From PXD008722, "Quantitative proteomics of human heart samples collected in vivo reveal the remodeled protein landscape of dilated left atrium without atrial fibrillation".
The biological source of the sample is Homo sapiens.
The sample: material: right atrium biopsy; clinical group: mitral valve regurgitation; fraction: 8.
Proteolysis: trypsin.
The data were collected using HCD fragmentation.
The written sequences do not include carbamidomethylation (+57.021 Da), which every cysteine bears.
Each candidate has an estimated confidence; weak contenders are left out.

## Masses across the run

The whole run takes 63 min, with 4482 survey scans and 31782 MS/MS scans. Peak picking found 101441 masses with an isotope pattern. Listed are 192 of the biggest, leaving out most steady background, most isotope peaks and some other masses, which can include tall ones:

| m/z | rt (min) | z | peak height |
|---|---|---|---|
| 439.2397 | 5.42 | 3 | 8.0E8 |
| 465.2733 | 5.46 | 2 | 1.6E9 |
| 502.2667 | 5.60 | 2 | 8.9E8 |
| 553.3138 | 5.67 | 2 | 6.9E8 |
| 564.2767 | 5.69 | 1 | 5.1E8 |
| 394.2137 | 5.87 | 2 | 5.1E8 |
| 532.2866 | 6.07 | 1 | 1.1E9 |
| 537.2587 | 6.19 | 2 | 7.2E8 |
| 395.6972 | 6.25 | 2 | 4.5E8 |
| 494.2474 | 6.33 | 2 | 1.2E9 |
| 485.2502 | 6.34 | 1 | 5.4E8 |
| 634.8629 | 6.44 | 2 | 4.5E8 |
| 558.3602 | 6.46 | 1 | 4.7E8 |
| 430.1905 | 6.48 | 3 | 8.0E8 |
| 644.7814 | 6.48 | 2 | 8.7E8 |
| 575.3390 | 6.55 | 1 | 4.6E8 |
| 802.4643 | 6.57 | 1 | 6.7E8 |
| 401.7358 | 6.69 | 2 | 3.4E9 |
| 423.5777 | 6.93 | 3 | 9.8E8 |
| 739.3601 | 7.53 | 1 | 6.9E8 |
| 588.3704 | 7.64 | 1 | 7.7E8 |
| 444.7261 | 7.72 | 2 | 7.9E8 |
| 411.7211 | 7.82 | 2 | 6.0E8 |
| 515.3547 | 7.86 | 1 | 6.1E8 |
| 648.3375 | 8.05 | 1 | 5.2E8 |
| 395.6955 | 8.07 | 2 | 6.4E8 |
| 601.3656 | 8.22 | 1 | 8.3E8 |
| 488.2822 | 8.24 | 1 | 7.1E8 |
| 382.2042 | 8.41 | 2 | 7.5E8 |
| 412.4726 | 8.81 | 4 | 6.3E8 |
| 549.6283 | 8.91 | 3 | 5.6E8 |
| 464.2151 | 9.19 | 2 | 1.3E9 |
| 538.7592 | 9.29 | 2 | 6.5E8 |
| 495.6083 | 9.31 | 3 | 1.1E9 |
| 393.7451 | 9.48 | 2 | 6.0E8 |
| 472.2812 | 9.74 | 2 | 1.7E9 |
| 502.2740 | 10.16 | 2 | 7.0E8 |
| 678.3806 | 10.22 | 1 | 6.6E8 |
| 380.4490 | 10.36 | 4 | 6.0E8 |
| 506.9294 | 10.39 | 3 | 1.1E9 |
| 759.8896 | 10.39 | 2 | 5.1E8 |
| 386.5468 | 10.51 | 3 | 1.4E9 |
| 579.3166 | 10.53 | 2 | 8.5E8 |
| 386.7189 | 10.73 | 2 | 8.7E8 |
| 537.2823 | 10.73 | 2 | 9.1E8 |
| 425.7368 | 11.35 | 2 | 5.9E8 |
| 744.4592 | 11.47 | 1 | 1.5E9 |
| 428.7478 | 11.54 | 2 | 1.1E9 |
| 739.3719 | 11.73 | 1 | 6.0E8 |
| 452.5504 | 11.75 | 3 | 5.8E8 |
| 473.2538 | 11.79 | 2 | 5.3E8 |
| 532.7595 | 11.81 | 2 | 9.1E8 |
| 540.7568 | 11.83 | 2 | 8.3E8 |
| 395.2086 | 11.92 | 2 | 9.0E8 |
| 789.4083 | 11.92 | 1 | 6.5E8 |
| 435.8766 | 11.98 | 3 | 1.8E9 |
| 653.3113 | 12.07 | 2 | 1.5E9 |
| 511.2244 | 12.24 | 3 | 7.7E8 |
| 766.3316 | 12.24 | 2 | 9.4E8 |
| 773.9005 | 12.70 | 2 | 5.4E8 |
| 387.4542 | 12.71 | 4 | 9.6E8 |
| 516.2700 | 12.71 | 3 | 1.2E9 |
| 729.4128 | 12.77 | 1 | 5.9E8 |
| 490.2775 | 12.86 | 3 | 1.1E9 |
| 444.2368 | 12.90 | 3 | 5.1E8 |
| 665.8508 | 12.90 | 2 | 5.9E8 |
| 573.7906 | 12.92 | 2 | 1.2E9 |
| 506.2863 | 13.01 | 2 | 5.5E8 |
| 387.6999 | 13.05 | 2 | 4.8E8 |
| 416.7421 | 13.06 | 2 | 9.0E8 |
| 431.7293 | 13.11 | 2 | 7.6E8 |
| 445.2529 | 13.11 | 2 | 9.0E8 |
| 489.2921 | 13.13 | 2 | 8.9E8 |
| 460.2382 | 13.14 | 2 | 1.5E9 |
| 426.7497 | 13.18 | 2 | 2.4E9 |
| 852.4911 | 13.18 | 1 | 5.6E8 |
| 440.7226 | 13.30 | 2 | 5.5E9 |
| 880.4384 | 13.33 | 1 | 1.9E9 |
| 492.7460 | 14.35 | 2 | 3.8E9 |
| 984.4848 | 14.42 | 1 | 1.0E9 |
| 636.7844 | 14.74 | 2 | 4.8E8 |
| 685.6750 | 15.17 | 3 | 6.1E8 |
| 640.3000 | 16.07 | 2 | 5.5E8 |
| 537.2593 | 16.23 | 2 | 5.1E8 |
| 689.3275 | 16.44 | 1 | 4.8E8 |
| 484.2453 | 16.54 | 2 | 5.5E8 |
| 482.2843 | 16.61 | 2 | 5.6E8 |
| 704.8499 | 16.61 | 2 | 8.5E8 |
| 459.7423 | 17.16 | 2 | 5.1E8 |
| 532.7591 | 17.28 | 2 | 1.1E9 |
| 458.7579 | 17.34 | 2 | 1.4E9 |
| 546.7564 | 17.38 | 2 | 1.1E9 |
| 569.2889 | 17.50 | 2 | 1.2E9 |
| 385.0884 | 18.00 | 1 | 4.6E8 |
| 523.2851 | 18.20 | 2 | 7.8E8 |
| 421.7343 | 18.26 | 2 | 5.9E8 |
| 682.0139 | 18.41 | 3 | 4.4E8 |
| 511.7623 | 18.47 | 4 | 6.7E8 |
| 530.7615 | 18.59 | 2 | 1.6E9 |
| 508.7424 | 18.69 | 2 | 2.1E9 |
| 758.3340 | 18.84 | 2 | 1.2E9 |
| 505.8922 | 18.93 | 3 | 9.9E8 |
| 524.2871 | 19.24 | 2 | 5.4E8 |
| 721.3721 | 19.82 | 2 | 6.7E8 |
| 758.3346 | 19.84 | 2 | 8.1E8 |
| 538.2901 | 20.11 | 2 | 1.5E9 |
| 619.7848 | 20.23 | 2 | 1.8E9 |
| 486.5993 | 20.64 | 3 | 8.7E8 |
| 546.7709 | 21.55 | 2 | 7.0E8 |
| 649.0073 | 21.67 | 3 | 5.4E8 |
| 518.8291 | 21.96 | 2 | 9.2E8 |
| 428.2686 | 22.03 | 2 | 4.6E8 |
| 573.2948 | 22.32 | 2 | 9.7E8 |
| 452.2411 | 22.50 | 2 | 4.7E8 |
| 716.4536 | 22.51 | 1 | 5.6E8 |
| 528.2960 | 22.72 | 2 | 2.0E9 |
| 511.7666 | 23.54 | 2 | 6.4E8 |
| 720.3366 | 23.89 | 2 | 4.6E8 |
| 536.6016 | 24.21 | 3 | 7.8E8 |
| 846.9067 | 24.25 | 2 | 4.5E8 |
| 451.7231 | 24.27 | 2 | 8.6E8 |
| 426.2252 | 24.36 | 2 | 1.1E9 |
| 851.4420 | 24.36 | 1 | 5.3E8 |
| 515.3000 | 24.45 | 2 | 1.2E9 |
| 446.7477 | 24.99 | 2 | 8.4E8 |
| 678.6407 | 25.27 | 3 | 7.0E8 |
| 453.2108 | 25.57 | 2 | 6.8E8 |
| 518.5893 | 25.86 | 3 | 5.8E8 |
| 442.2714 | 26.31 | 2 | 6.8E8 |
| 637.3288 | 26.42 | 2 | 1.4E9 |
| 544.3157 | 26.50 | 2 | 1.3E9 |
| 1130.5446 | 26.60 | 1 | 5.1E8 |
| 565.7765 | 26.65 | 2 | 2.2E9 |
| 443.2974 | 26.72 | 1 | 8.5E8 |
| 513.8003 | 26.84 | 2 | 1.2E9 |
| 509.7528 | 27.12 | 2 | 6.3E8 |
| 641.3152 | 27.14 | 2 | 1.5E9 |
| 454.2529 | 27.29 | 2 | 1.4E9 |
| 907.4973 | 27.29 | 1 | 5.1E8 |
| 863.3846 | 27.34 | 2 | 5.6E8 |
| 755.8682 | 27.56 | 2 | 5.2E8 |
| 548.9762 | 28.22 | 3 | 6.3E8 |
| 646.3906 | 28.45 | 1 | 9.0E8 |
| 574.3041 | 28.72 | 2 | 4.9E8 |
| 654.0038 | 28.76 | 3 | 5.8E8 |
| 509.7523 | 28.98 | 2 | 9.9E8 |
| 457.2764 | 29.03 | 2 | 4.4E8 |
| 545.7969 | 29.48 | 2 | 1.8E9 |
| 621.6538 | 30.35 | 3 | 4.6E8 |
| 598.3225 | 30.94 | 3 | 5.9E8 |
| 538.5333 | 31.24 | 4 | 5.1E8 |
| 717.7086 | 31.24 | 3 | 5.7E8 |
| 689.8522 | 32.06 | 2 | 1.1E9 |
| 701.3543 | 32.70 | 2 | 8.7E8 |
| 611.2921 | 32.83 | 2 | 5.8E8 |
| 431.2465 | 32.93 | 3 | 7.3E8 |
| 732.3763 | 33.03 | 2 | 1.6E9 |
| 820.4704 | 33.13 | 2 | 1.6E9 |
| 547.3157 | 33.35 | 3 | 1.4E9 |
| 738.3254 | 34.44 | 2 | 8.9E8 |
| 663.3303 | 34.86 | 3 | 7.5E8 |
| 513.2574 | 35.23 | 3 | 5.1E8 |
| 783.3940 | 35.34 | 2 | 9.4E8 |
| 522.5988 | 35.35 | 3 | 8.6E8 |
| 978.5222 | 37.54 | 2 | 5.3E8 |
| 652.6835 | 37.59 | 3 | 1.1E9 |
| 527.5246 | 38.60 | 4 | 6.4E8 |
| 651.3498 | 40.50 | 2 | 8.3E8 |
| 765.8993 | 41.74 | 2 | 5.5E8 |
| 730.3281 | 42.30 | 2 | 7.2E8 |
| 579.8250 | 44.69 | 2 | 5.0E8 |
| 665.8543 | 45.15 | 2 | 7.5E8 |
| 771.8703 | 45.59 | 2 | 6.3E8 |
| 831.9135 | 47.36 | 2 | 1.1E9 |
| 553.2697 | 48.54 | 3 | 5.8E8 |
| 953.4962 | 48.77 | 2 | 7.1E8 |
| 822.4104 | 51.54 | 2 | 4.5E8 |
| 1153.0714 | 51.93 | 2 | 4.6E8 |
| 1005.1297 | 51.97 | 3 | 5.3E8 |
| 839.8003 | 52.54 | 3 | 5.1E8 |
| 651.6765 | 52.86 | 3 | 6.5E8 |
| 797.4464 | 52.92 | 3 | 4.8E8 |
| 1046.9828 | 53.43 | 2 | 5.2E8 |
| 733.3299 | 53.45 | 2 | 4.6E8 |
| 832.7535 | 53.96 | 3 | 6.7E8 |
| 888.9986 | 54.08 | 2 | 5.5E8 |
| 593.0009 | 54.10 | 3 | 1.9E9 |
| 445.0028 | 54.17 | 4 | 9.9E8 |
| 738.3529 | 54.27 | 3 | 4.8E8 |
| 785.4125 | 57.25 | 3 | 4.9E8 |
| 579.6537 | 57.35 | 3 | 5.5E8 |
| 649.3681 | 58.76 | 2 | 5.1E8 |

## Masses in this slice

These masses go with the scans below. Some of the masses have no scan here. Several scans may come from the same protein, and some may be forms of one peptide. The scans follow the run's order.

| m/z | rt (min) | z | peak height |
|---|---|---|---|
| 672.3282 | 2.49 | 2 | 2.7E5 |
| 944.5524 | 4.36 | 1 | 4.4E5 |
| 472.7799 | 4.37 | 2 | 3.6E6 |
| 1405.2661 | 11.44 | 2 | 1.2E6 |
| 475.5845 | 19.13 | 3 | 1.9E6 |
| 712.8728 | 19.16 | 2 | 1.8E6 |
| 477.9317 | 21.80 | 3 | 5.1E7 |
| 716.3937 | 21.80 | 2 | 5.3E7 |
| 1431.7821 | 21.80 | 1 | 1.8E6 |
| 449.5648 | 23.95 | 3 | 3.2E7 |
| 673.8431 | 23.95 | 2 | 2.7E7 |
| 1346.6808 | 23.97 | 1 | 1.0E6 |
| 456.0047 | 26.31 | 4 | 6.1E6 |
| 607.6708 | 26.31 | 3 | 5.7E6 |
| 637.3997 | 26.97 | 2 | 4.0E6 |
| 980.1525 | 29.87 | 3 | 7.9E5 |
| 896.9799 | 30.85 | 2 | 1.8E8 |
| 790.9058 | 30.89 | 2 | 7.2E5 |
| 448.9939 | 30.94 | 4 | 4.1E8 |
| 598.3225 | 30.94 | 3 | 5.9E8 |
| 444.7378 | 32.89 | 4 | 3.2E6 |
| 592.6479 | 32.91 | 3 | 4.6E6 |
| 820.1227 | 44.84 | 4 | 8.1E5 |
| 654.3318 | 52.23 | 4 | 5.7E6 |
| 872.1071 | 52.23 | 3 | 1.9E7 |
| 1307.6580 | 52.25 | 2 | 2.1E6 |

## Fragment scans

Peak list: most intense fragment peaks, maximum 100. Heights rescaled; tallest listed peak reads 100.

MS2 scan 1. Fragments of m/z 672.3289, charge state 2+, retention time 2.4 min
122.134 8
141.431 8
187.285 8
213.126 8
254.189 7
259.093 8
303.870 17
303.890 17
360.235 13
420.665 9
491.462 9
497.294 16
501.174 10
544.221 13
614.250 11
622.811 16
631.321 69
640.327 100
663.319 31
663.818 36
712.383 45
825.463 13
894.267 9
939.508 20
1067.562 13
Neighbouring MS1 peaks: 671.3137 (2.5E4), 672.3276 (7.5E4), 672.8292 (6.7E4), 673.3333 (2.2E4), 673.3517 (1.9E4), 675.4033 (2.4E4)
Peak identities: {"parent-64^2": 640.33, "y_6": 712.38, "parent-17^2": 663.82, "parent-18^2": 663.32, "y_8": 939.51, "y_4": 497.29, "y_7": 825.46, "y_9": 1067.56, "y_3": 360.24, "b_5-18": 614.25, "b_4-18": 501.17}
Candidate sequences:
#1 EM[+15.9949]QNLSQHGRK | 99%

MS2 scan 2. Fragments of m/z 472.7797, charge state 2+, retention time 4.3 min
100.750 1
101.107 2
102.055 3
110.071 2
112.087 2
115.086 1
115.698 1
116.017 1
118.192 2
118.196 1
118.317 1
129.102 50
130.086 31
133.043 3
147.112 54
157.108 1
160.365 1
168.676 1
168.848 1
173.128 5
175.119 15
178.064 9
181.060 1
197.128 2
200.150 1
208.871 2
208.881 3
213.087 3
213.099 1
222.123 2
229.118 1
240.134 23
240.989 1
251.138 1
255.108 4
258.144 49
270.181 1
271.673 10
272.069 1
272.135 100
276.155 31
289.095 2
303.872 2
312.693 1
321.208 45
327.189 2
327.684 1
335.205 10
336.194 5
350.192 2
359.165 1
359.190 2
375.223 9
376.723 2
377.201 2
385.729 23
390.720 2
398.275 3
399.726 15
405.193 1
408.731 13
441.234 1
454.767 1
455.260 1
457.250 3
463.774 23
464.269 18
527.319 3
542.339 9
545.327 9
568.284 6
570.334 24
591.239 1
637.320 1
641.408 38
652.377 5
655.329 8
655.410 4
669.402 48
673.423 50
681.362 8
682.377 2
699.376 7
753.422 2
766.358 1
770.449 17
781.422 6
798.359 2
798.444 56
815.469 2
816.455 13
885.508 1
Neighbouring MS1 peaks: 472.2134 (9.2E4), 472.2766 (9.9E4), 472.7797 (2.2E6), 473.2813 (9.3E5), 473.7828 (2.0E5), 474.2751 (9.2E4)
Peak identities: {"b_2": 272.14, "b_7": 798.44, "y_1": 147.11, "y_6": 673.42, "y_1-18": 129.10, "y_2-18": 258.14, "b_6": 669.40, "a_6": 641.41, "y_1-17": 130.09, "y_2": 276.16, "b_5": 570.33, "parent-18^2": 463.77, "parent-17^2": 464.27, "a_7": 770.45, "b_7^2": 399.73, "b_6^2": 335.21, "y_5": 545.33, "a_5": 542.34, "y_3": 375.22, "b_7-17": 781.42, "b_6-17": 652.38, "y_6-18": 655.41, "b_2-17": 255.11, "int. KGLV": 398.28, "immonium E": 102.06, "b_4": 457.25, "y_5-18": 527.32, "immonium K": 101.11, "b_7-18^2": 390.72, "immonium R-17": 112.09, "int. VE": 229.12, "int. GLV": 270.18}
Candidate sequences:
#1 RDKGLVEK | 99%

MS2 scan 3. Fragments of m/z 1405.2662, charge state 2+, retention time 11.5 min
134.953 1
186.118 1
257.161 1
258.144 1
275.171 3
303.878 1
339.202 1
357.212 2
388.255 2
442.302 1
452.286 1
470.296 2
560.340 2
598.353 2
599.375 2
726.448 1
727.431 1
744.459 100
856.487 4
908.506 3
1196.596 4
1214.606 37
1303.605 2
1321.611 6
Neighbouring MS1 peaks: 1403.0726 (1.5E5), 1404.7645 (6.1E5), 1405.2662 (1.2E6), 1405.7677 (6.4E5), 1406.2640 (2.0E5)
Peak identities: -
Candidate sequences: no reliable match

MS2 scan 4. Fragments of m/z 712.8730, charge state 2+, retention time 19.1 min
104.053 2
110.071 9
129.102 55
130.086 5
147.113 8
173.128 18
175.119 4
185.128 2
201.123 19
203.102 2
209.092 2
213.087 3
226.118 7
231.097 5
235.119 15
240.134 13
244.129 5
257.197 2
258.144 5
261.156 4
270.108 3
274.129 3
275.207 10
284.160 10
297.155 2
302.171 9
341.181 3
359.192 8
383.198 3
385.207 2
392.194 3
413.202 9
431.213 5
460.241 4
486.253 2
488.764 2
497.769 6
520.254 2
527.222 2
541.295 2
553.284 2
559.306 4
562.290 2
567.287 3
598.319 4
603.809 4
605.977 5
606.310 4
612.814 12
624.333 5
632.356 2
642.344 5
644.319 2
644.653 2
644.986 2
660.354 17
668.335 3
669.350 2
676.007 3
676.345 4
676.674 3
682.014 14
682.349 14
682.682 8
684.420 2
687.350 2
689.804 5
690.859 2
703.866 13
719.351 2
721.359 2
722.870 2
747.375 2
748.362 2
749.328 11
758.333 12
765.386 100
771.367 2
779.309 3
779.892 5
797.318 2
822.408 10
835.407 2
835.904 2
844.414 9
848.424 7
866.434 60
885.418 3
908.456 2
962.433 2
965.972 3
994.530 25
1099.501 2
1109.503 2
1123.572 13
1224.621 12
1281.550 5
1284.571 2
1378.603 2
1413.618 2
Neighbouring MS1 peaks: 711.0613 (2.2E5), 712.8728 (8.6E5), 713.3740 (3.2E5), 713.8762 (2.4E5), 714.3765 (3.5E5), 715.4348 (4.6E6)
Peak identities: {"y_7": 765.39, "y_8": 866.43, "y_9": 994.53, "b_2": 201.12, "a_2": 173.13, "b_6": 660.35, "int. EK-18": 240.13, "y_10": 1123.57, "parent-18^2": 703.87, "y_11^2": 612.81, "y_11": 1224.62, "b_3-18": 284.16, "b_3": 302.17, "b_4-18": 413.20, "int. TEK": 359.19, "y_8-18": 848.42, "y_9^2": 497.77, "int. EK": 258.14, "int. TE": 231.10, "b_6-18": 642.34, "b_4": 431.21, "int. TEKT": 460.24, "y_11-18^2": 603.81, "y_1": 175.12, "b_5": 559.31, "int. TEK-18": 341.18, "y_5": 567.29, "y_6": 668.34, "y_7^2": 383.20, "y_3-17": 392.19, "int. TE-18": 213.09, "y_7-18": 747.38, "y_10-18^2": 553.28, "int. TE-28": 203.10, "a_6": 632.36, "y_9-18^2": 488.76, "y_7-17": 748.36, "y_10^2": 562.29, "b_5-18": 541.30, "y_12^2": 669.35}
Candidate sequences:
#1 SLTEKTPTGTFSR | 99%

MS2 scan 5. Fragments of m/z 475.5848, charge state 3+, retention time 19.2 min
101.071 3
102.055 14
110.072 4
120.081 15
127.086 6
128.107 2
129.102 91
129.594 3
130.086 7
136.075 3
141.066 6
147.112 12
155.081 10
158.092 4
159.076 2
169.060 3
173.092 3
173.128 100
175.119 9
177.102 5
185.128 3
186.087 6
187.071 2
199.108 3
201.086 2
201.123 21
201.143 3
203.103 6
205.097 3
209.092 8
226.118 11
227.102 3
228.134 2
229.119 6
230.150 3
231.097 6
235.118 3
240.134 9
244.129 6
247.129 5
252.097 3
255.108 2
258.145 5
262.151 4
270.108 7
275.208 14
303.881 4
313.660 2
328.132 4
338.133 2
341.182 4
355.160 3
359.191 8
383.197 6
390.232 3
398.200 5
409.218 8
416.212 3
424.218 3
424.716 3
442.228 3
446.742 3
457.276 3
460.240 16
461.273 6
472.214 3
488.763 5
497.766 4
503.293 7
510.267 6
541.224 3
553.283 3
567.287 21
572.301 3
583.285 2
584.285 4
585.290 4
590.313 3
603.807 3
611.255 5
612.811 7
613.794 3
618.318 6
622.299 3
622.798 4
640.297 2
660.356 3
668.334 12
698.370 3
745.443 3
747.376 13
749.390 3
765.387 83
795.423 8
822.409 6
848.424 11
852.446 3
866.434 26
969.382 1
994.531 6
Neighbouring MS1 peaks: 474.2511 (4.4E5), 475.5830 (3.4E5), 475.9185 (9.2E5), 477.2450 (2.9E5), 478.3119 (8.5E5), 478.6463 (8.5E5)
Same neutral mass as scan 4, at another charge and at about the same time. Shared peaks include scan 4's y_5, y_6, y_7, y_7^2, y_8, y_9, y_9^2 and y_11^2.
Peak identities: {"a_2": 173.13, "y_7": 765.39, "y_8": 866.43, "y_5": 567.29, "b_2": 201.12, "int. TEKT": 460.24, "immonium F": 120.08, "immonium E": 102.06, "y_7-18": 747.38, "y_6": 668.33, "y_8-18": 848.42, "y_1": 175.12, "int. EK-18": 240.13, "y_3": 409.22, "int. TEK": 359.19, "y_11^2": 612.81, "int. TE-28": 203.10, "y_4": 510.27, "y_7^2": 383.20, "int. TG-18": 141.07, "y_9": 994.53, "int. TE": 231.10, "y_9-18^2": 488.76, "int. EK": 258.15, "y_9^2": 497.77, "y_1-17": 158.09, "int. TEK-18": 341.18, "y_2": 262.15, "y_10-18^2": 553.28, "b_6": 660.36, "y_8-18^2": 424.72, "int. TP": 199.11, "y_11-18^2": 603.81, "int. KT": 230.15, "int. TG": 159.08}
Candidate sequences:
#1 SLTEKTPTGTFSR | 99%

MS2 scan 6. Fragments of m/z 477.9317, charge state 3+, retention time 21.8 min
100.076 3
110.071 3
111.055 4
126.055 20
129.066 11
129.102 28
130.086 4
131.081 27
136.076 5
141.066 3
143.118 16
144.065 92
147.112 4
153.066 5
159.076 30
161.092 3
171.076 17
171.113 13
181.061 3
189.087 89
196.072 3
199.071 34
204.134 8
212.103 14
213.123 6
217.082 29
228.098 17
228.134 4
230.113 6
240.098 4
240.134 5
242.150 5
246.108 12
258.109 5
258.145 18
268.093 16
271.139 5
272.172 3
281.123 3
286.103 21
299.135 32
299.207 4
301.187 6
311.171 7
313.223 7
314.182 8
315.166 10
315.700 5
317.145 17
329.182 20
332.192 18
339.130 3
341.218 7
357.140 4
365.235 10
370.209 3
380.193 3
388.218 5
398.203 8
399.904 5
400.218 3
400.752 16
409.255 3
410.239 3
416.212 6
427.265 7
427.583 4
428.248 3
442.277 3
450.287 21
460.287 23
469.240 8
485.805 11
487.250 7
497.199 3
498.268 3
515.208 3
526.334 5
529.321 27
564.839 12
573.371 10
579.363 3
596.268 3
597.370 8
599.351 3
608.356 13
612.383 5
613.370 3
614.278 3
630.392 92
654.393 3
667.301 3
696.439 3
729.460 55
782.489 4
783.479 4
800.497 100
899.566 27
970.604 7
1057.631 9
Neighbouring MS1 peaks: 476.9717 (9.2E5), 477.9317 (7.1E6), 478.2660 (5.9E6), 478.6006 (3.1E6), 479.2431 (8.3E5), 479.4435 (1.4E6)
Peak identities: {"y_8": 800.50, "y_6": 630.39, "a_2": 189.09, "y_7": 729.46, "b_2-18": 199.07, "int. SA": 159.08, "b_2": 217.08, "y_1-18": 129.10, "int. SA-28": 131.08, "y_11^2": 529.32, "y_9": 899.57, "y_4": 460.29, "y_9^2": 450.29, "b_3-18": 286.10, "int. ASAV": 329.18, "int. SAV": 258.15, "y_3": 332.19, "int. SASA": 317.15, "int. SAS-18": 228.10, "y_8^2": 400.75, "int. AV-28": 143.12, "int. ASA-18": 212.10, "int. AV": 171.11, "y_13^2": 608.36, "y_12^2": 564.84, "int. SAS": 246.11, "y_10^2": 485.81, "y_3-17": 315.17, "y_7^2": 365.24, "y_5": 573.37, "y_11": 1057.63, "y_2": 204.13, "y_3-18": 314.18, "y_10": 970.60, "int. AVAV": 341.22, "int. GLKQ": 427.27, "int. ASA": 230.11, "int. AVA": 242.15, "int. SAV-18": 240.13, "y_6^2": 315.70, "y_1": 147.11, "int. GLK": 299.21, "y_8-17": 783.48, "b_4-18": 357.14, "y_1-17": 130.09, "int. AVG": 228.13, "b_6-18": 515.21, "y_4-18": 442.28, "b_7-18": 614.28, "int. SA-18": 141.07, "y_6-17": 613.37, "y_13-18^2": 599.35}
Candidate sequences:
#1 DTSASAVAVGLKQGK | 99%

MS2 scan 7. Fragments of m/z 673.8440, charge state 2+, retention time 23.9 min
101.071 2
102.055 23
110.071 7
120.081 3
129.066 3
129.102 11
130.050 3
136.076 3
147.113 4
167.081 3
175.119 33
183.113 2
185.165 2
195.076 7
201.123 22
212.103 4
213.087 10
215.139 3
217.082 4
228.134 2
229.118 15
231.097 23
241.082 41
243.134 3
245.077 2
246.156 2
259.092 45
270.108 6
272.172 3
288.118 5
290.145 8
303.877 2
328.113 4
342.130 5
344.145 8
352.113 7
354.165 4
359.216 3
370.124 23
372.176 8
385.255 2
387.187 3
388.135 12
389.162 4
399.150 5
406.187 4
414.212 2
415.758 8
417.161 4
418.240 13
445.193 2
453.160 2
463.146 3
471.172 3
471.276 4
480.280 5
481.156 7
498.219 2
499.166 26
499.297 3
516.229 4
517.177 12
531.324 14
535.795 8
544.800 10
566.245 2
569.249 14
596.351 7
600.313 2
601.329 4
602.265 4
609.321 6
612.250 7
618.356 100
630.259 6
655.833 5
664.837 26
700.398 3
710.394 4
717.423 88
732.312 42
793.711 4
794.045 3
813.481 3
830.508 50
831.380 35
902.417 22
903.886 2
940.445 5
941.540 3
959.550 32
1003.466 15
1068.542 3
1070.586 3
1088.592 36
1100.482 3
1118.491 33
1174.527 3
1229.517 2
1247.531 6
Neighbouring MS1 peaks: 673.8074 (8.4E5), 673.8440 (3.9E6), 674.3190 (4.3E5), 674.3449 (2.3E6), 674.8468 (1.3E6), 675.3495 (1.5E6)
Peak identities: {"y_5": 618.36, "y_6": 717.42, "y_7": 830.51, "b_2": 259.09, "b_2-18": 241.08, "y_9": 1088.59, "y_1": 175.12, "y_8": 959.55, "parent-18^2": 664.84, "b_4-18": 499.17, "a_1": 102.06, "b_3-18": 370.12, "a_2": 231.10, "int. SL": 201.12, "y_4": 531.32, "y_3": 418.24, "b_3": 388.14, "b_4": 517.18, "y_9^2": 544.80, "y_9-18^2": 535.80, "y_2": 290.15, "int. EEL": 372.18, "y_7^2": 415.76, "b_5-18": 612.25, "b_5": 630.26, "y_10^2": 609.32, "y_8^2": 480.28, "int. EEL-18": 354.17, "a_5": 602.27, "y_5-17": 601.33, "y_8-18^2": 471.28, "int. EL": 243.13, "y_9-18": 1070.59, "y_6-17": 700.40, "y_8-18": 941.54, "y_6^2": 359.22, "int. EL-28": 215.14, "y_7-17": 813.48, "y_10-18^2": 600.31, "int. SL-18": 183.11}
Candidate sequences:
#1 EEEELVSLKDR | 99%

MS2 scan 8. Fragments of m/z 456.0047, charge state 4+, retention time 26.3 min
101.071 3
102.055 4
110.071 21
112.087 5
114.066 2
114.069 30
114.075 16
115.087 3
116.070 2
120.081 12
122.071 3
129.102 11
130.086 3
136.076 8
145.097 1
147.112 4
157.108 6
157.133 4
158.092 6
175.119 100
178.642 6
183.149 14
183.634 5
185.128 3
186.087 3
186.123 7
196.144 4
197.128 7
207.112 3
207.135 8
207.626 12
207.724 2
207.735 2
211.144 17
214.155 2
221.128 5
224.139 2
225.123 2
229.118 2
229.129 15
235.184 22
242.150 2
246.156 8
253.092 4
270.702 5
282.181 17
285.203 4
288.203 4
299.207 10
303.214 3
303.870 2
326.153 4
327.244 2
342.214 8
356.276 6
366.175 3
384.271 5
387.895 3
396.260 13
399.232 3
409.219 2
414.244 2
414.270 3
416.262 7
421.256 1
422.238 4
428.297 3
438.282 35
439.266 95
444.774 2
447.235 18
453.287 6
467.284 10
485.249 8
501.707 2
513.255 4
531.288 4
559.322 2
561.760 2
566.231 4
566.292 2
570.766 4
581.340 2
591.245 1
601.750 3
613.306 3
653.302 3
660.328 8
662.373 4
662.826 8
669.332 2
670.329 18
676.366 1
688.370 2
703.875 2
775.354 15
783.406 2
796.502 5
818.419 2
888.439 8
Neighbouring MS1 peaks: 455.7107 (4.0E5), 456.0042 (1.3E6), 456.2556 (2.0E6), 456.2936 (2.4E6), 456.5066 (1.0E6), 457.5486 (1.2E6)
Peak identities: {"y_1": 175.12, "immonium H": 110.07, "y_6": 775.35, "b_8^2": 467.28, "y_11^2": 662.83, "y_7": 888.44, "y_5": 660.33, "y_3": 416.26, "y_1-17": 158.09, "a_3": 356.28, "y_1-18": 157.11, "b_3-18^2": 183.63, "b_3": 384.27, "b_7": 796.50, "immonium R-17": 112.09, "b_2": 285.20, "y_9^2": 570.77, "y_2": 288.20, "y_8^2": 513.26, "y_4": 531.29, "immonium E": 102.06, "y_3-17": 399.23, "immonium Q": 101.07, "b_10^3": 387.90, "int. IDH": 366.18, "b_10^2": 581.34, "y_9-18^2": 561.76}
Candidate sequences:
#1 RKVLAIDHLN[+0.9840]EDQLR | 99%

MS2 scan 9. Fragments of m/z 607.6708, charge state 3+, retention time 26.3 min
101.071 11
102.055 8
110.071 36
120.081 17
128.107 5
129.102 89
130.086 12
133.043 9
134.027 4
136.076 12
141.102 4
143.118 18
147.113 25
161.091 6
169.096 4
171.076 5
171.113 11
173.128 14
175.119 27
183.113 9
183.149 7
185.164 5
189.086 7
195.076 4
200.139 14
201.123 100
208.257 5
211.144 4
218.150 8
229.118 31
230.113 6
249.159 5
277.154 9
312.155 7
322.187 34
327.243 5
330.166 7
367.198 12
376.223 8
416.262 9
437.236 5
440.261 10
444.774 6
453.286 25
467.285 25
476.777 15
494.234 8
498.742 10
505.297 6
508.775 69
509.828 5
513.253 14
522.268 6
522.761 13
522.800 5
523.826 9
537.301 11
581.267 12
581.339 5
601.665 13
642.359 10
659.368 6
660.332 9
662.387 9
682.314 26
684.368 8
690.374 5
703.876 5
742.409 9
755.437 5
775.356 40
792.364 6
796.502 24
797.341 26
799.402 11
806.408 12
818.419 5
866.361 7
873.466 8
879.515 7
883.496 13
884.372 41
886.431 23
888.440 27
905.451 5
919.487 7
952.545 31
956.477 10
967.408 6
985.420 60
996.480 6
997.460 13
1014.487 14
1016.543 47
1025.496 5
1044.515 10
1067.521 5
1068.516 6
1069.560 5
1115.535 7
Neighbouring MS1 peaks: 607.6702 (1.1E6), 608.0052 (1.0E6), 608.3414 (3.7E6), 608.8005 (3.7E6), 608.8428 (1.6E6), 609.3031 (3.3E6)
The same neutral mass as scan 8, at another charge and at about the same time. Recurring here: that scan's b_8^2, b_10^2, y_1, y_3, y_5, y_6, y_7 and y_8^2.
Peak identities: {"y_6": 775.36, "immonium H": 110.07, "y_1": 175.12, "y_7": 888.44, "b_8^2": 467.29, "b_7": 796.50, "y_8^2": 513.25, "parent-18^3": 601.67, "immonium Q": 101.07, "y_5": 660.33, "y_3": 416.26, "b_9^2": 523.83, "immonium E": 102.06, "y_8": 1025.50, "b_10^2": 581.34}
Candidate sequences:
#1 RKVLAIDHLN[+0.9840]EDQLR | 75%

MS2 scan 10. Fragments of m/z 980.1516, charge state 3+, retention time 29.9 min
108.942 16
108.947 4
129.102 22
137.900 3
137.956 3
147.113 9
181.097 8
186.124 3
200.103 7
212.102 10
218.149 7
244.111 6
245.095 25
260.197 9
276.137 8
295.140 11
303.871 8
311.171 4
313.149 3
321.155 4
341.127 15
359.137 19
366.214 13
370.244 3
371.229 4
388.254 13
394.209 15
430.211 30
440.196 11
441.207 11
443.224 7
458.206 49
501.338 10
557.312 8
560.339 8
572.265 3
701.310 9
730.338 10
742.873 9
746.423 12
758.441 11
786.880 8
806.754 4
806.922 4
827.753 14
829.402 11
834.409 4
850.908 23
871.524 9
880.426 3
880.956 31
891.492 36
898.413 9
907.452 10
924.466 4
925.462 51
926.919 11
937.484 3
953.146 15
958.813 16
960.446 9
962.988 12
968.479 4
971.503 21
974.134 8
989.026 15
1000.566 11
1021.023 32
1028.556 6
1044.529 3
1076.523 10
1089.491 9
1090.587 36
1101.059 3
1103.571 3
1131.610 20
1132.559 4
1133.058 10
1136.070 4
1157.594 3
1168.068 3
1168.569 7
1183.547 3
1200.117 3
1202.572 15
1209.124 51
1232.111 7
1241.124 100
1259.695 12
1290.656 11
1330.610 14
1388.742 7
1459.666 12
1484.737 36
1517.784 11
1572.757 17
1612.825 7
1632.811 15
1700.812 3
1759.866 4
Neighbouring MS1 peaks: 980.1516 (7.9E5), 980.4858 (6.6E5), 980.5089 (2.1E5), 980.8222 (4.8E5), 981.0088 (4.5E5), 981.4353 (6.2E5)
Peak identities: {"y_22^2": 1241.12, "y_22-64^2": 1209.12, "b_4": 458.21, "y_13": 1484.74, "y_8": 891.49, "y_18^2": 1021.02, "a_4": 430.21, "b_2": 245.10, "y_1-18": 129.10, "b_3": 359.14, "parent-64^3": 958.81, "y_18-64^2": 989.03, "b_4-64": 394.21, "b_3-18": 341.13, "b_3-64": 295.14, "y_23^2": 1290.66, "int. PNTQ": 441.21, "b_4-18": 440.20, "y_1": 147.11, "y_13^2": 742.87, "b_8": 898.41, "b_2-64": 181.10, "y_5": 560.34, "int. PAIM[+15.9949]K": 557.31, "y_22-18^2": 1232.11, "y_14": 1612.83, "y_2": 218.15, "y_9": 1028.56, "int. PNV": 311.17, "b_8-64": 834.41, "y_15": 1759.87, "y_14^2": 806.92, "y_10": 1157.59, "int. PNT": 313.15}
Candidate sequences:
#1 M[+15.9949]PNVPNTQPAIM[+15.9949]KPTEEHPAYTQIAK | 99%
Likely also present: AQKDEEKMEIQEIQLK/2 at m/z 980.51, with b_2 200.10, y_2 260.20, y_3 388.25, b_4 443.22, y_4 501.34, b_5 572.27, b_6 701.31, y_6 758.44, b_7 829.40, y_7 871.52, b_8 960.45, y_8 1000.57, b_9 1089.49, y_9 1131.61, b_10 1202.57, y_10 1259.70, y_11 1388.74, b_12 1459.67, y_12 1517.78, b_13 1572.76, y_13 1632.81, b_14 1700.81

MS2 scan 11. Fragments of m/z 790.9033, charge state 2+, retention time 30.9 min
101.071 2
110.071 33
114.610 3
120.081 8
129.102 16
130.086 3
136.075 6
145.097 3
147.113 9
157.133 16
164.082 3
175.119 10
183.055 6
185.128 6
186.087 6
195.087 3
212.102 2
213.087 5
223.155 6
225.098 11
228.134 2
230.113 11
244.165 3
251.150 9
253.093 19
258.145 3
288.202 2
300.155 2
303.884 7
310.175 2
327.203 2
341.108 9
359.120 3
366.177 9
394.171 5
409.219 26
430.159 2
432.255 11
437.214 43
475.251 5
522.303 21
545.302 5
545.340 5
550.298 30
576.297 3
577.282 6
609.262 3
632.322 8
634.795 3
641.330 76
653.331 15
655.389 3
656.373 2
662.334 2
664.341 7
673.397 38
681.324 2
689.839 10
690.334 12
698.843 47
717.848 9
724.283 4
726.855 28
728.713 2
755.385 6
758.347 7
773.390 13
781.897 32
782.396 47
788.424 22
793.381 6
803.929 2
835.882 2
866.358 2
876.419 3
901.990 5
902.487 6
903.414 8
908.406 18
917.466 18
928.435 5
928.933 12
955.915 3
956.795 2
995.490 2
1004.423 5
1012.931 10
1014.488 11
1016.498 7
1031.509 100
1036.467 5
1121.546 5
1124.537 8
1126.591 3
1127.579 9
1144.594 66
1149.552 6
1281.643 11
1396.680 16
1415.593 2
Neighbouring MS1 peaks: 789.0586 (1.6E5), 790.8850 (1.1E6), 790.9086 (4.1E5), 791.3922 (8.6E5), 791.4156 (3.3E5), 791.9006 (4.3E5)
Peak identities: {"y_8": 1031.51, "y_10^2": 641.33, "y_9": 1144.59, "parent-17^2": 782.40, "y_11^2": 698.84, "b_4": 437.21, "y_5": 673.40, "immonium H": 110.07, "parent-18^2": 781.90, "b_5": 550.30, "a_4": 409.22, "y_6": 788.42, "a_5": 522.30, "int. DH": 253.09, "b_8": 908.41, "y_7": 917.47, "y_11": 1396.68, "y_1-18": 129.10, "a_2": 157.13, "b_11^2": 653.33, "y_11-17^2": 690.33, "y_8-17": 1014.49, "int. DH-28": 225.10, "y_3": 432.26, "y_10": 1281.64, "y_11-18^2": 689.84, "b_12^2": 717.85, "int. NED-18": 341.11, "int. IDH": 366.18, "int. HL": 251.15, "y_1": 147.11, "y_10-18^2": 632.32, "b_6": 664.34, "b_7": 793.38, "b_2": 185.13, "b_10": 1149.55, "int. HL-28": 223.16, "y_12^2": 755.39, "b_9": 1036.47, "y_4": 545.34, "int. NED": 359.12, "y_2-18": 258.15, "y_1-17": 130.09, "y_5-18": 655.39, "y_9-18": 1126.59, "immonium Q": 101.07, "b_3": 300.16, "y_5-17": 656.37, "int. LN": 228.13}
Candidate sequences:
#1 AIDHLNEDQLREK | 99%

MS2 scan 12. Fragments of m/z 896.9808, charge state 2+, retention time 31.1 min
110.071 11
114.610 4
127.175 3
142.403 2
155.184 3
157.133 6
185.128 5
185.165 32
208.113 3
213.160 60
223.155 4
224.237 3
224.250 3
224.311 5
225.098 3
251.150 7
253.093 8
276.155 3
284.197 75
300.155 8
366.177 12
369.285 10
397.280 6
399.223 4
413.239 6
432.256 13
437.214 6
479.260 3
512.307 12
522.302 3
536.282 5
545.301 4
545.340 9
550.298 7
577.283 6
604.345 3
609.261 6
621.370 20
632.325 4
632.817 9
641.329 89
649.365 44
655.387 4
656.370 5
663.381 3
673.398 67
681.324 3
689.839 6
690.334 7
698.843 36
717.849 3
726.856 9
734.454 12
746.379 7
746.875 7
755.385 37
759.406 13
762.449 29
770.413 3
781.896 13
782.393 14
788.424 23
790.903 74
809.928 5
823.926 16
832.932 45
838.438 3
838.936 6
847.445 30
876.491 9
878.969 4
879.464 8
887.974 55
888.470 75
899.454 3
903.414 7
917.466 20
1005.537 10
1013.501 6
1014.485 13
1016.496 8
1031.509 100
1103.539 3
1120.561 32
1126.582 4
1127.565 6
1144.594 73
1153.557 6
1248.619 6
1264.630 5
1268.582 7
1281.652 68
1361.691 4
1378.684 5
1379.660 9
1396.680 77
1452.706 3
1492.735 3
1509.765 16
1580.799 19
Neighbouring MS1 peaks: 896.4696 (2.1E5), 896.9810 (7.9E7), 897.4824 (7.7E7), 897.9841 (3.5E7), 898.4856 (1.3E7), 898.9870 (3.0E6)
Compared with scan 11, this peptide measures about 212.16 Da heavier. The peaks in common include scan 11's y_7, y_8, y_9, y_10, y_10^2, y_11, y_11^2 and y_12^2. Shifted by that mass: scan 11's b_2 to 397.28 (b_4 here), b_3 to 512.31 (b_5 here), b_4 to 649.37 (b_6 here), b_5 to 762.45 (b_7 here), b_6 to 876.49 (b_8 here).
Peak identities: {"y_8": 1031.51, "y_10^2": 641.33, "y_11": 1396.68, "b_3": 284.20, "parent-17^2": 888.47, "y_13^2": 790.90, "y_9": 1144.59, "y_10": 1281.65, "y_5": 673.40, "b_2": 213.16, "parent-18^2": 887.97, "b_6": 649.37, "y_12^2": 755.39, "y_11^2": 698.84, "b_10": 1120.56, "a_2": 185.17, "y_14^2": 847.45, "b_7": 762.45, "y_6": 788.42, "a_6": 621.37, "y_7": 917.47, "y_13": 1580.80, "y_12": 1509.77, "b_14^2": 823.93, "y_13-17^2": 782.39, "y_3": 432.26, "y_13-18^2": 781.90, "b_13^2": 759.41, "y_8-17": 1014.49, "a_7": 734.45, "int. IDH": 366.18, "b_5": 512.31, "immonium H": 110.07, "b_9": 1005.54, "a_4": 369.29, "y_4": 545.34, "b_8": 876.49, "y_10-17^2": 632.82, "y_11-17": 1379.66, "int. DH": 253.09, "int. AID": 300.16, "y_11-17^2": 690.33, "int. HL": 251.15, "y_12-17^2": 746.88, "y_12-18^2": 746.38, "b_11": 1248.62, "int. AIDH": 437.21, "int. LAID": 413.24, "b_4": 397.28, "y_11-18^2": 689.84, "y_14-17^2": 838.94, "int. LA-28": 157.13, "y_9-17": 1127.57, "y_8-18": 1013.50, "int. LA": 185.13, "y_5-17": 656.37, "y_10-17": 1264.63, "y_5-18": 655.39, "b_12": 1361.69, "y_10-18^2": 632.33, "y_9-18": 1126.58, "int. HL-28": 223.16, "y_14-18^2": 838.44, "b_10-17": 1103.54, "y_12-17": 1492.74, "int. DH-28": 225.10, "y_2": 276.16, "y_7-18": 899.45, "int. IDHL": 479.26, "y_6-18": 770.41}
Candidate sequences:
#1 VLAIDHLNEDQLREK | 99%

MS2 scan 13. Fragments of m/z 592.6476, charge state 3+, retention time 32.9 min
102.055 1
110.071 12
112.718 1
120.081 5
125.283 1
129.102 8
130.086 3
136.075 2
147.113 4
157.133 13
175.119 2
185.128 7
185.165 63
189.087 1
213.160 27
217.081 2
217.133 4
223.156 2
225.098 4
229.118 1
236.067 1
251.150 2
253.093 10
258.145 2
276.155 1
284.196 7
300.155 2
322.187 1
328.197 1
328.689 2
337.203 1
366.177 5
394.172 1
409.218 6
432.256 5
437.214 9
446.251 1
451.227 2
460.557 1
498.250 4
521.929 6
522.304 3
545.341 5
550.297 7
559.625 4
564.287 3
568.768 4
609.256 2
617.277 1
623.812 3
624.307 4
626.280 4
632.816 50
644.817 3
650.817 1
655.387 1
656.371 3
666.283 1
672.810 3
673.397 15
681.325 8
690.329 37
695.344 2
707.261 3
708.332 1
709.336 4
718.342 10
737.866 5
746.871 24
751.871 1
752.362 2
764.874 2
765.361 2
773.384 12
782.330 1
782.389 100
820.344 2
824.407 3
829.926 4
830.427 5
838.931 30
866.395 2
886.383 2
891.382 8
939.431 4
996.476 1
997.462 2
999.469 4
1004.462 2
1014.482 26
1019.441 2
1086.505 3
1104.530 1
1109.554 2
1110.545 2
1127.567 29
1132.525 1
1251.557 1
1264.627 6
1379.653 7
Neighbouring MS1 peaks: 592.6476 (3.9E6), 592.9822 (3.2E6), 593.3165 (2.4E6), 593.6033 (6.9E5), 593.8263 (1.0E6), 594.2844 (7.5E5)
Against scan 12, this peptide measures about 17.03 Da lighter. Recurring here: scan 12's b_2, b_3, y_2, y_3, y_4 and y_5. Shifted by that mass, divided by the ion's charge: that scan's y_8 to 1014.48, y_9 to 1127.57, y_10 to 1264.63, y_10^2 to 632.82, y_11 to 1379.65.
Peak identities: {"y_13^2": 782.39, "a_2": 185.17, "y_10^2": 632.82, "y_11^2": 690.33, "y_14^2": 838.93, "y_9": 1127.57, "b_2": 213.16, "y_8": 1014.48, "y_12^2": 746.87, "y_5": 673.40, "int. LA-28": 157.13, "immonium H": 110.07, "y_13-18^2": 773.38, "int. DH": 253.09, "int. AIDH": 437.21, "y_1-18": 129.10, "y_11-18^2": 681.33, "b_3": 284.20, "int. LA": 185.13, "y_11": 1379.65, "y_10": 1264.63, "y_13^3": 521.93, "int. IDH": 366.18, "y_12-18^2": 737.87, "y_3": 432.26, "y_4": 545.34, "y_14-17^2": 830.43, "y_1": 147.11, "int. DH-28": 225.10, "y_14^3": 559.63, "y_12^3": 498.25, "y_14-18^2": 829.93, "y_10-17^2": 624.31, "y_9^2": 564.29, "y_1-17": 130.09, "y_5-17": 656.37, "b_10-17": 1086.51, "y_10-18^2": 623.81, "int. HL": 251.15, "y_8-17": 997.46, "y_9-17": 1110.55, "y_5-17^2": 328.69, "y_2-18": 258.15, "int. AID": 300.16, "y_9-18": 1109.55, "int. HL-28": 223.16, "y_5-18^2": 328.20, "y_8-18": 996.48, "immonium E": 102.06, "y_5-18": 655.39, "y_2": 276.16, "int. ID": 229.12, "y_5^2": 337.20}
Candidate sequences:
#1 VLAIDHLN[-17.0265]EDQLREK | 70%

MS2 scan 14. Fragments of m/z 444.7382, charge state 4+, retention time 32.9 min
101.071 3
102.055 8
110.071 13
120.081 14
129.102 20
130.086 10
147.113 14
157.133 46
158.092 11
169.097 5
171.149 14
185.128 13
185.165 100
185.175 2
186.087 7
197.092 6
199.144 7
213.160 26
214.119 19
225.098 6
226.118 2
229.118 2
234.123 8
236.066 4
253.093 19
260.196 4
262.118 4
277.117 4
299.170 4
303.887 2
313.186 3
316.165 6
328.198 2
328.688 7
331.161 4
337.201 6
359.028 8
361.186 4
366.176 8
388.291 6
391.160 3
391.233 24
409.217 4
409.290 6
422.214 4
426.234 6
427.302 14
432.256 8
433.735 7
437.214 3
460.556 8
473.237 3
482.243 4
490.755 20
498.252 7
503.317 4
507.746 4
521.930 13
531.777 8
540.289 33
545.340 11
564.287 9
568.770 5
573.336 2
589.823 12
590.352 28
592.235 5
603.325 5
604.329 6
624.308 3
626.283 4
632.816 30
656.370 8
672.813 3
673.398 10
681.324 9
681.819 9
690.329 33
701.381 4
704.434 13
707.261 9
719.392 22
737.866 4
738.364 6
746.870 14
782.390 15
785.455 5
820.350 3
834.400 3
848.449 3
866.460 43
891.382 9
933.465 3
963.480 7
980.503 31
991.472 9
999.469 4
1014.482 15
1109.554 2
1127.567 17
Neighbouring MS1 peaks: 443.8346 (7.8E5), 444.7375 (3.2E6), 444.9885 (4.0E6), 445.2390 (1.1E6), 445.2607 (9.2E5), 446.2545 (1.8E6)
Relative to scan 12, the neutral mass is about 17.02 Da lighter. The peaks in common include that scan's b_2, y_3, y_4 and y_5. Moved by the same mass, divided by the ion's charge: that scan's y_8 to 1014.48, y_9 to 1127.57, y_10^2 to 632.82, y_11^2 to 690.33, y_12^2 to 746.87.
Peak identities: {"a_2": 185.17, "y_11^2": 690.33, "y_10^2": 632.82, "b_2": 213.16, "y_1-18": 129.10, "y_9": 1127.57, "y_8": 1014.48, "y_13^2": 782.39, "y_12^2": 746.87, "y_1": 147.11, "y_13^3": 521.93, "immonium H": 110.07, "y_4": 545.34, "y_5": 673.40, "y_1-17": 130.09, "y_11-17^2": 681.82, "y_11-18^2": 681.32, "y_9^2": 564.29, "y_3": 432.26, "int. IDH": 366.18, "y_11^3": 460.56, "y_5-17": 656.37, "immonium E": 102.06, "y_12^3": 498.25, "y_5-17^2": 328.69, "y_5^2": 337.20, "y_12-17^2": 738.36, "y_10^3": 422.21, "y_12-18^2": 737.87, "y_8^2": 507.75, "y_10-17^2": 624.31, "immonium Q": 101.07, "int. AIDH": 437.21, "y_5-18^2": 328.20, "y_9-18": 1109.55}
Candidate sequences:
#1 VLAIDHLN[-17.0265]EDQLREK | 70%

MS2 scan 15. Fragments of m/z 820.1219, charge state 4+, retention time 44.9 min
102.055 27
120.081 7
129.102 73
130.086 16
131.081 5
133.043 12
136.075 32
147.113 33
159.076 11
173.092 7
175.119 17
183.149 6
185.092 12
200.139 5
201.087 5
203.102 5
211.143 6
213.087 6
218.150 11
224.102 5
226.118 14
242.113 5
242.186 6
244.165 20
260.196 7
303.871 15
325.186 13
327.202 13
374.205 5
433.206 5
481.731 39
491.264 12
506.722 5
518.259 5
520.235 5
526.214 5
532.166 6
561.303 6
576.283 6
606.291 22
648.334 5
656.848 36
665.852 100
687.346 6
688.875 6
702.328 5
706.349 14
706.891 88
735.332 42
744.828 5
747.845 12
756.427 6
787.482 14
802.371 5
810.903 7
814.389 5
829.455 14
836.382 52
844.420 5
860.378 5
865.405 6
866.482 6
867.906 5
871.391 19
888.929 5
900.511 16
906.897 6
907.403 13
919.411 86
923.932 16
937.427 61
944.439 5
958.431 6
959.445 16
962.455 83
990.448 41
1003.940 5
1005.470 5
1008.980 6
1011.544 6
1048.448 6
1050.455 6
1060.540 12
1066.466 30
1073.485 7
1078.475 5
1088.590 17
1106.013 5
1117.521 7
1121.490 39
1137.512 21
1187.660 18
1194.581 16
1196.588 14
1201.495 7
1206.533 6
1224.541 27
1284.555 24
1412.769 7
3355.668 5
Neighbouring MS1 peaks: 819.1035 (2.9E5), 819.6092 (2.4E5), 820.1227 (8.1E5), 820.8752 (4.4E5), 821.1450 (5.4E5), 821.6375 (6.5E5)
Peak identities: -
Candidate sequences: unidentified

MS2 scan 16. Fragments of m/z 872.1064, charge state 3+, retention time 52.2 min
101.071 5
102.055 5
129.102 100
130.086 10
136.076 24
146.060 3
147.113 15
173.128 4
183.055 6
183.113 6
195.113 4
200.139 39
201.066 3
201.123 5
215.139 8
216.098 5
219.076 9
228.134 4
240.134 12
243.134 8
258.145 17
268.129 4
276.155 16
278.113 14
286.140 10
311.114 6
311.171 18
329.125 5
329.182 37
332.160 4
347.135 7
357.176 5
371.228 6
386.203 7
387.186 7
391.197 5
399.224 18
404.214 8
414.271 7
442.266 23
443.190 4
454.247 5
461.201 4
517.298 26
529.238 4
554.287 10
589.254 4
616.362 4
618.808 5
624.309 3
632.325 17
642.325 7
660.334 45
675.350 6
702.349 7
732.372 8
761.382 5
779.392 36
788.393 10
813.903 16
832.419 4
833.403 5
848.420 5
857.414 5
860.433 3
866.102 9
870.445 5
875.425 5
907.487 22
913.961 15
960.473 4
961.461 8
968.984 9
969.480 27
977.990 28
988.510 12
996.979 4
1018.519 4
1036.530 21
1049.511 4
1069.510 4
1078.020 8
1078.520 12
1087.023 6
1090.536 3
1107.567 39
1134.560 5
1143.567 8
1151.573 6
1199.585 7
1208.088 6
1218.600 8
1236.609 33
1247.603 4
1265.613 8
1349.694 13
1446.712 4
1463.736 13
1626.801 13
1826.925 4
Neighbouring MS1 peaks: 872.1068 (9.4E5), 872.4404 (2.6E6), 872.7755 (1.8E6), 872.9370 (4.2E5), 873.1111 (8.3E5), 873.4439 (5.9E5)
Peak identities: {"y_1-18": 129.10, "b_5": 660.33, "b_2": 200.14, "y_9": 1107.57, "b_3": 329.18, "y_6": 779.39, "y_10": 1236.61, "y_16^2": 977.99, "y_16-17^2": 969.48, "y_4": 517.30, "immonium Y": 136.08, "b_4": 442.27, "y_7": 907.49, "y_8": 1036.53, "b_3-18": 311.17, "y_5": 632.33, "y_2-18": 258.15, "y_2": 276.16, "y_13^2": 813.90, "y_1": 147.11, "y_15^2": 913.96, "int. YN": 278.11, "y_12": 1463.74, "y_13": 1626.80, "y_11": 1349.69, "b_8": 988.51, "y_17-17^2": 1078.52, "b_6": 788.39, "y_9^2": 554.29, "y_1-17": 130.09, "y_16-18^2": 968.98, "parent-18^3": 866.10, "b_10": 1265.61, "int. EL": 243.13, "y_3": 404.21, "y_12^2": 732.37, "y_17-18^2": 1078.02, "y_18^2": 1143.57, "int. EL-28": 215.14, "y_10-18": 1218.60, "b_5-18": 642.33, "y_3-18": 386.20, "int. W[+31.9898]Q": 347.14, "y_19-17^2": 1199.59, "y_3-17": 387.19, "a_4": 414.27, "y_17^2": 1087.02, "y_19^2": 1208.09, "b_9": 1151.57, "y_11^2": 675.35, "b_2-17": 183.11, "int. KEL": 371.23, "int. IYN": 391.20, "b_7": 875.43, "int. QS": 216.10, "y_7^2": 454.25, "y_14^2": 870.45, "b_7-18": 857.41, "y_20^3": 848.42, "y_10^2": 618.81, "immonium E": 102.06, "y_6-18": 761.38, "int. SI": 201.12, "int. NLE": 357.18, "immonium Q": 101.07, "int. SI-28": 173.13, "b_17^2": 1049.51, "y_8-18": 1018.52, "y_15": 1826.93, "b_10-18": 1247.60, "int. ELW[+31.9898]": 461.20, "int. LW[+31.9898]": 332.16, "int. NL": 228.13, "int. ELW[+31.9898]-18": 443.19, "y_12-17": 1446.71, "b_10-18^2": 624.31, "y_9-17": 1090.54}
Candidate sequences:
#1 AKELW[+31.9898]QSIYNLEAEKFDLQEK | 90%

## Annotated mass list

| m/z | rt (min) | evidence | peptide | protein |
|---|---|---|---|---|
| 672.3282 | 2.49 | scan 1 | EM[+15.9949]QNLSQHGRK | SCAMP1 |
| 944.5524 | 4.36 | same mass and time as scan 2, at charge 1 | RDKGLVEK | HADHA |
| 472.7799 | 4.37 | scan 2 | RDKGLVEK | HADHA |
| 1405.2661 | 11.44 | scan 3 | unknown | - |
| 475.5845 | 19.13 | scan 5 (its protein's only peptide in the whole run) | SLTEKTPTGTFSR | LMOD2 (rests on one peptide) |
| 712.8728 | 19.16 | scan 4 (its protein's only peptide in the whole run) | SLTEKTPTGTFSR | LMOD2 (rests on one peptide) |
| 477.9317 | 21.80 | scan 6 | DTSASAVAVGLKQGK | HADHA |
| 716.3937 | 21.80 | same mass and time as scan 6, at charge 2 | DTSASAVAVGLKQGK | HADHA |
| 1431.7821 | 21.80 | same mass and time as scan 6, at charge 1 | DTSASAVAVGLKQGK | HADHA |
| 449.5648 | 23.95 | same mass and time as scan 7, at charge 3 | EEEELVSLKDR | TNNT2 |
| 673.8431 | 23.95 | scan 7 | EEEELVSLKDR | TNNT2 |
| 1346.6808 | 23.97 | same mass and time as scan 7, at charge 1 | EEEELVSLKDR | TNNT2 |
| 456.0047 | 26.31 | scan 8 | RKVLAIDHLN[+0.9840]EDQLR | TNNT2 |
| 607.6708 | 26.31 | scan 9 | RKVLAIDHLN[+0.9840]EDQLR (uncertain) | TNNT2, if the peptide is right |
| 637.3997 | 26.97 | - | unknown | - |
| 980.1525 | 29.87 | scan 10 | M[+15.9949]PNVPNTQPAIM[+15.9949]KPTEEHPAYTQIAK | SCAMP1 |
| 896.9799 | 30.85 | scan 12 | VLAIDHLNEDQLREK | TNNT2 |
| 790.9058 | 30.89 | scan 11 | AIDHLNEDQLREK | TNNT2 |
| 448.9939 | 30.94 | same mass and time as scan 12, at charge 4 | VLAIDHLNEDQLREK | TNNT2 |
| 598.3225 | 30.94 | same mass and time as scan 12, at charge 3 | VLAIDHLNEDQLREK | TNNT2 |
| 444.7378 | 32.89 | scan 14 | VLAIDHLN[-17.0265]EDQLREK (uncertain) | TNNT2, if the peptide is right |
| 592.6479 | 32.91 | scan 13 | VLAIDHLN[-17.0265]EDQLREK (uncertain) | TNNT2, if the peptide is right |
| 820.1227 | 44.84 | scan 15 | unknown | - |
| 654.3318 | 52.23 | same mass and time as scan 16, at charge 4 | AKELW[+31.9898]QSIYNLEAEKFDLQEK | TNNT2 |
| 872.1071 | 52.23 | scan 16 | AKELW[+31.9898]QSIYNLEAEKFDLQEK | TNNT2 |
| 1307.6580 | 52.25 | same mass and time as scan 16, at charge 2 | AKELW[+31.9898]QSIYNLEAEKFDLQEK | TNNT2 |

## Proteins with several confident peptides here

- Scans 1 and 10: 2 peptides of Secretory carrier-associated membrane protein 1 (SCAMP1, O15126). These scans cover residues 53-78 and 107-117 of its 338 residues.
- Scans 2 and 6: 2 peptides of Trifunctional enzyme subunit alpha, mitochondrial (HADHA, P40939). These scans cover residues 260-267 and 520-534 of its 763 residues.
- Scans 7, 8, 11, 12 and 16: 5 peptides of Troponin T, cardiac muscle (TNNT2, P45379). These scans cover residues 126-136 and 226-263 of its 298 residues. Scans 9, 13 and 14 may belong here too.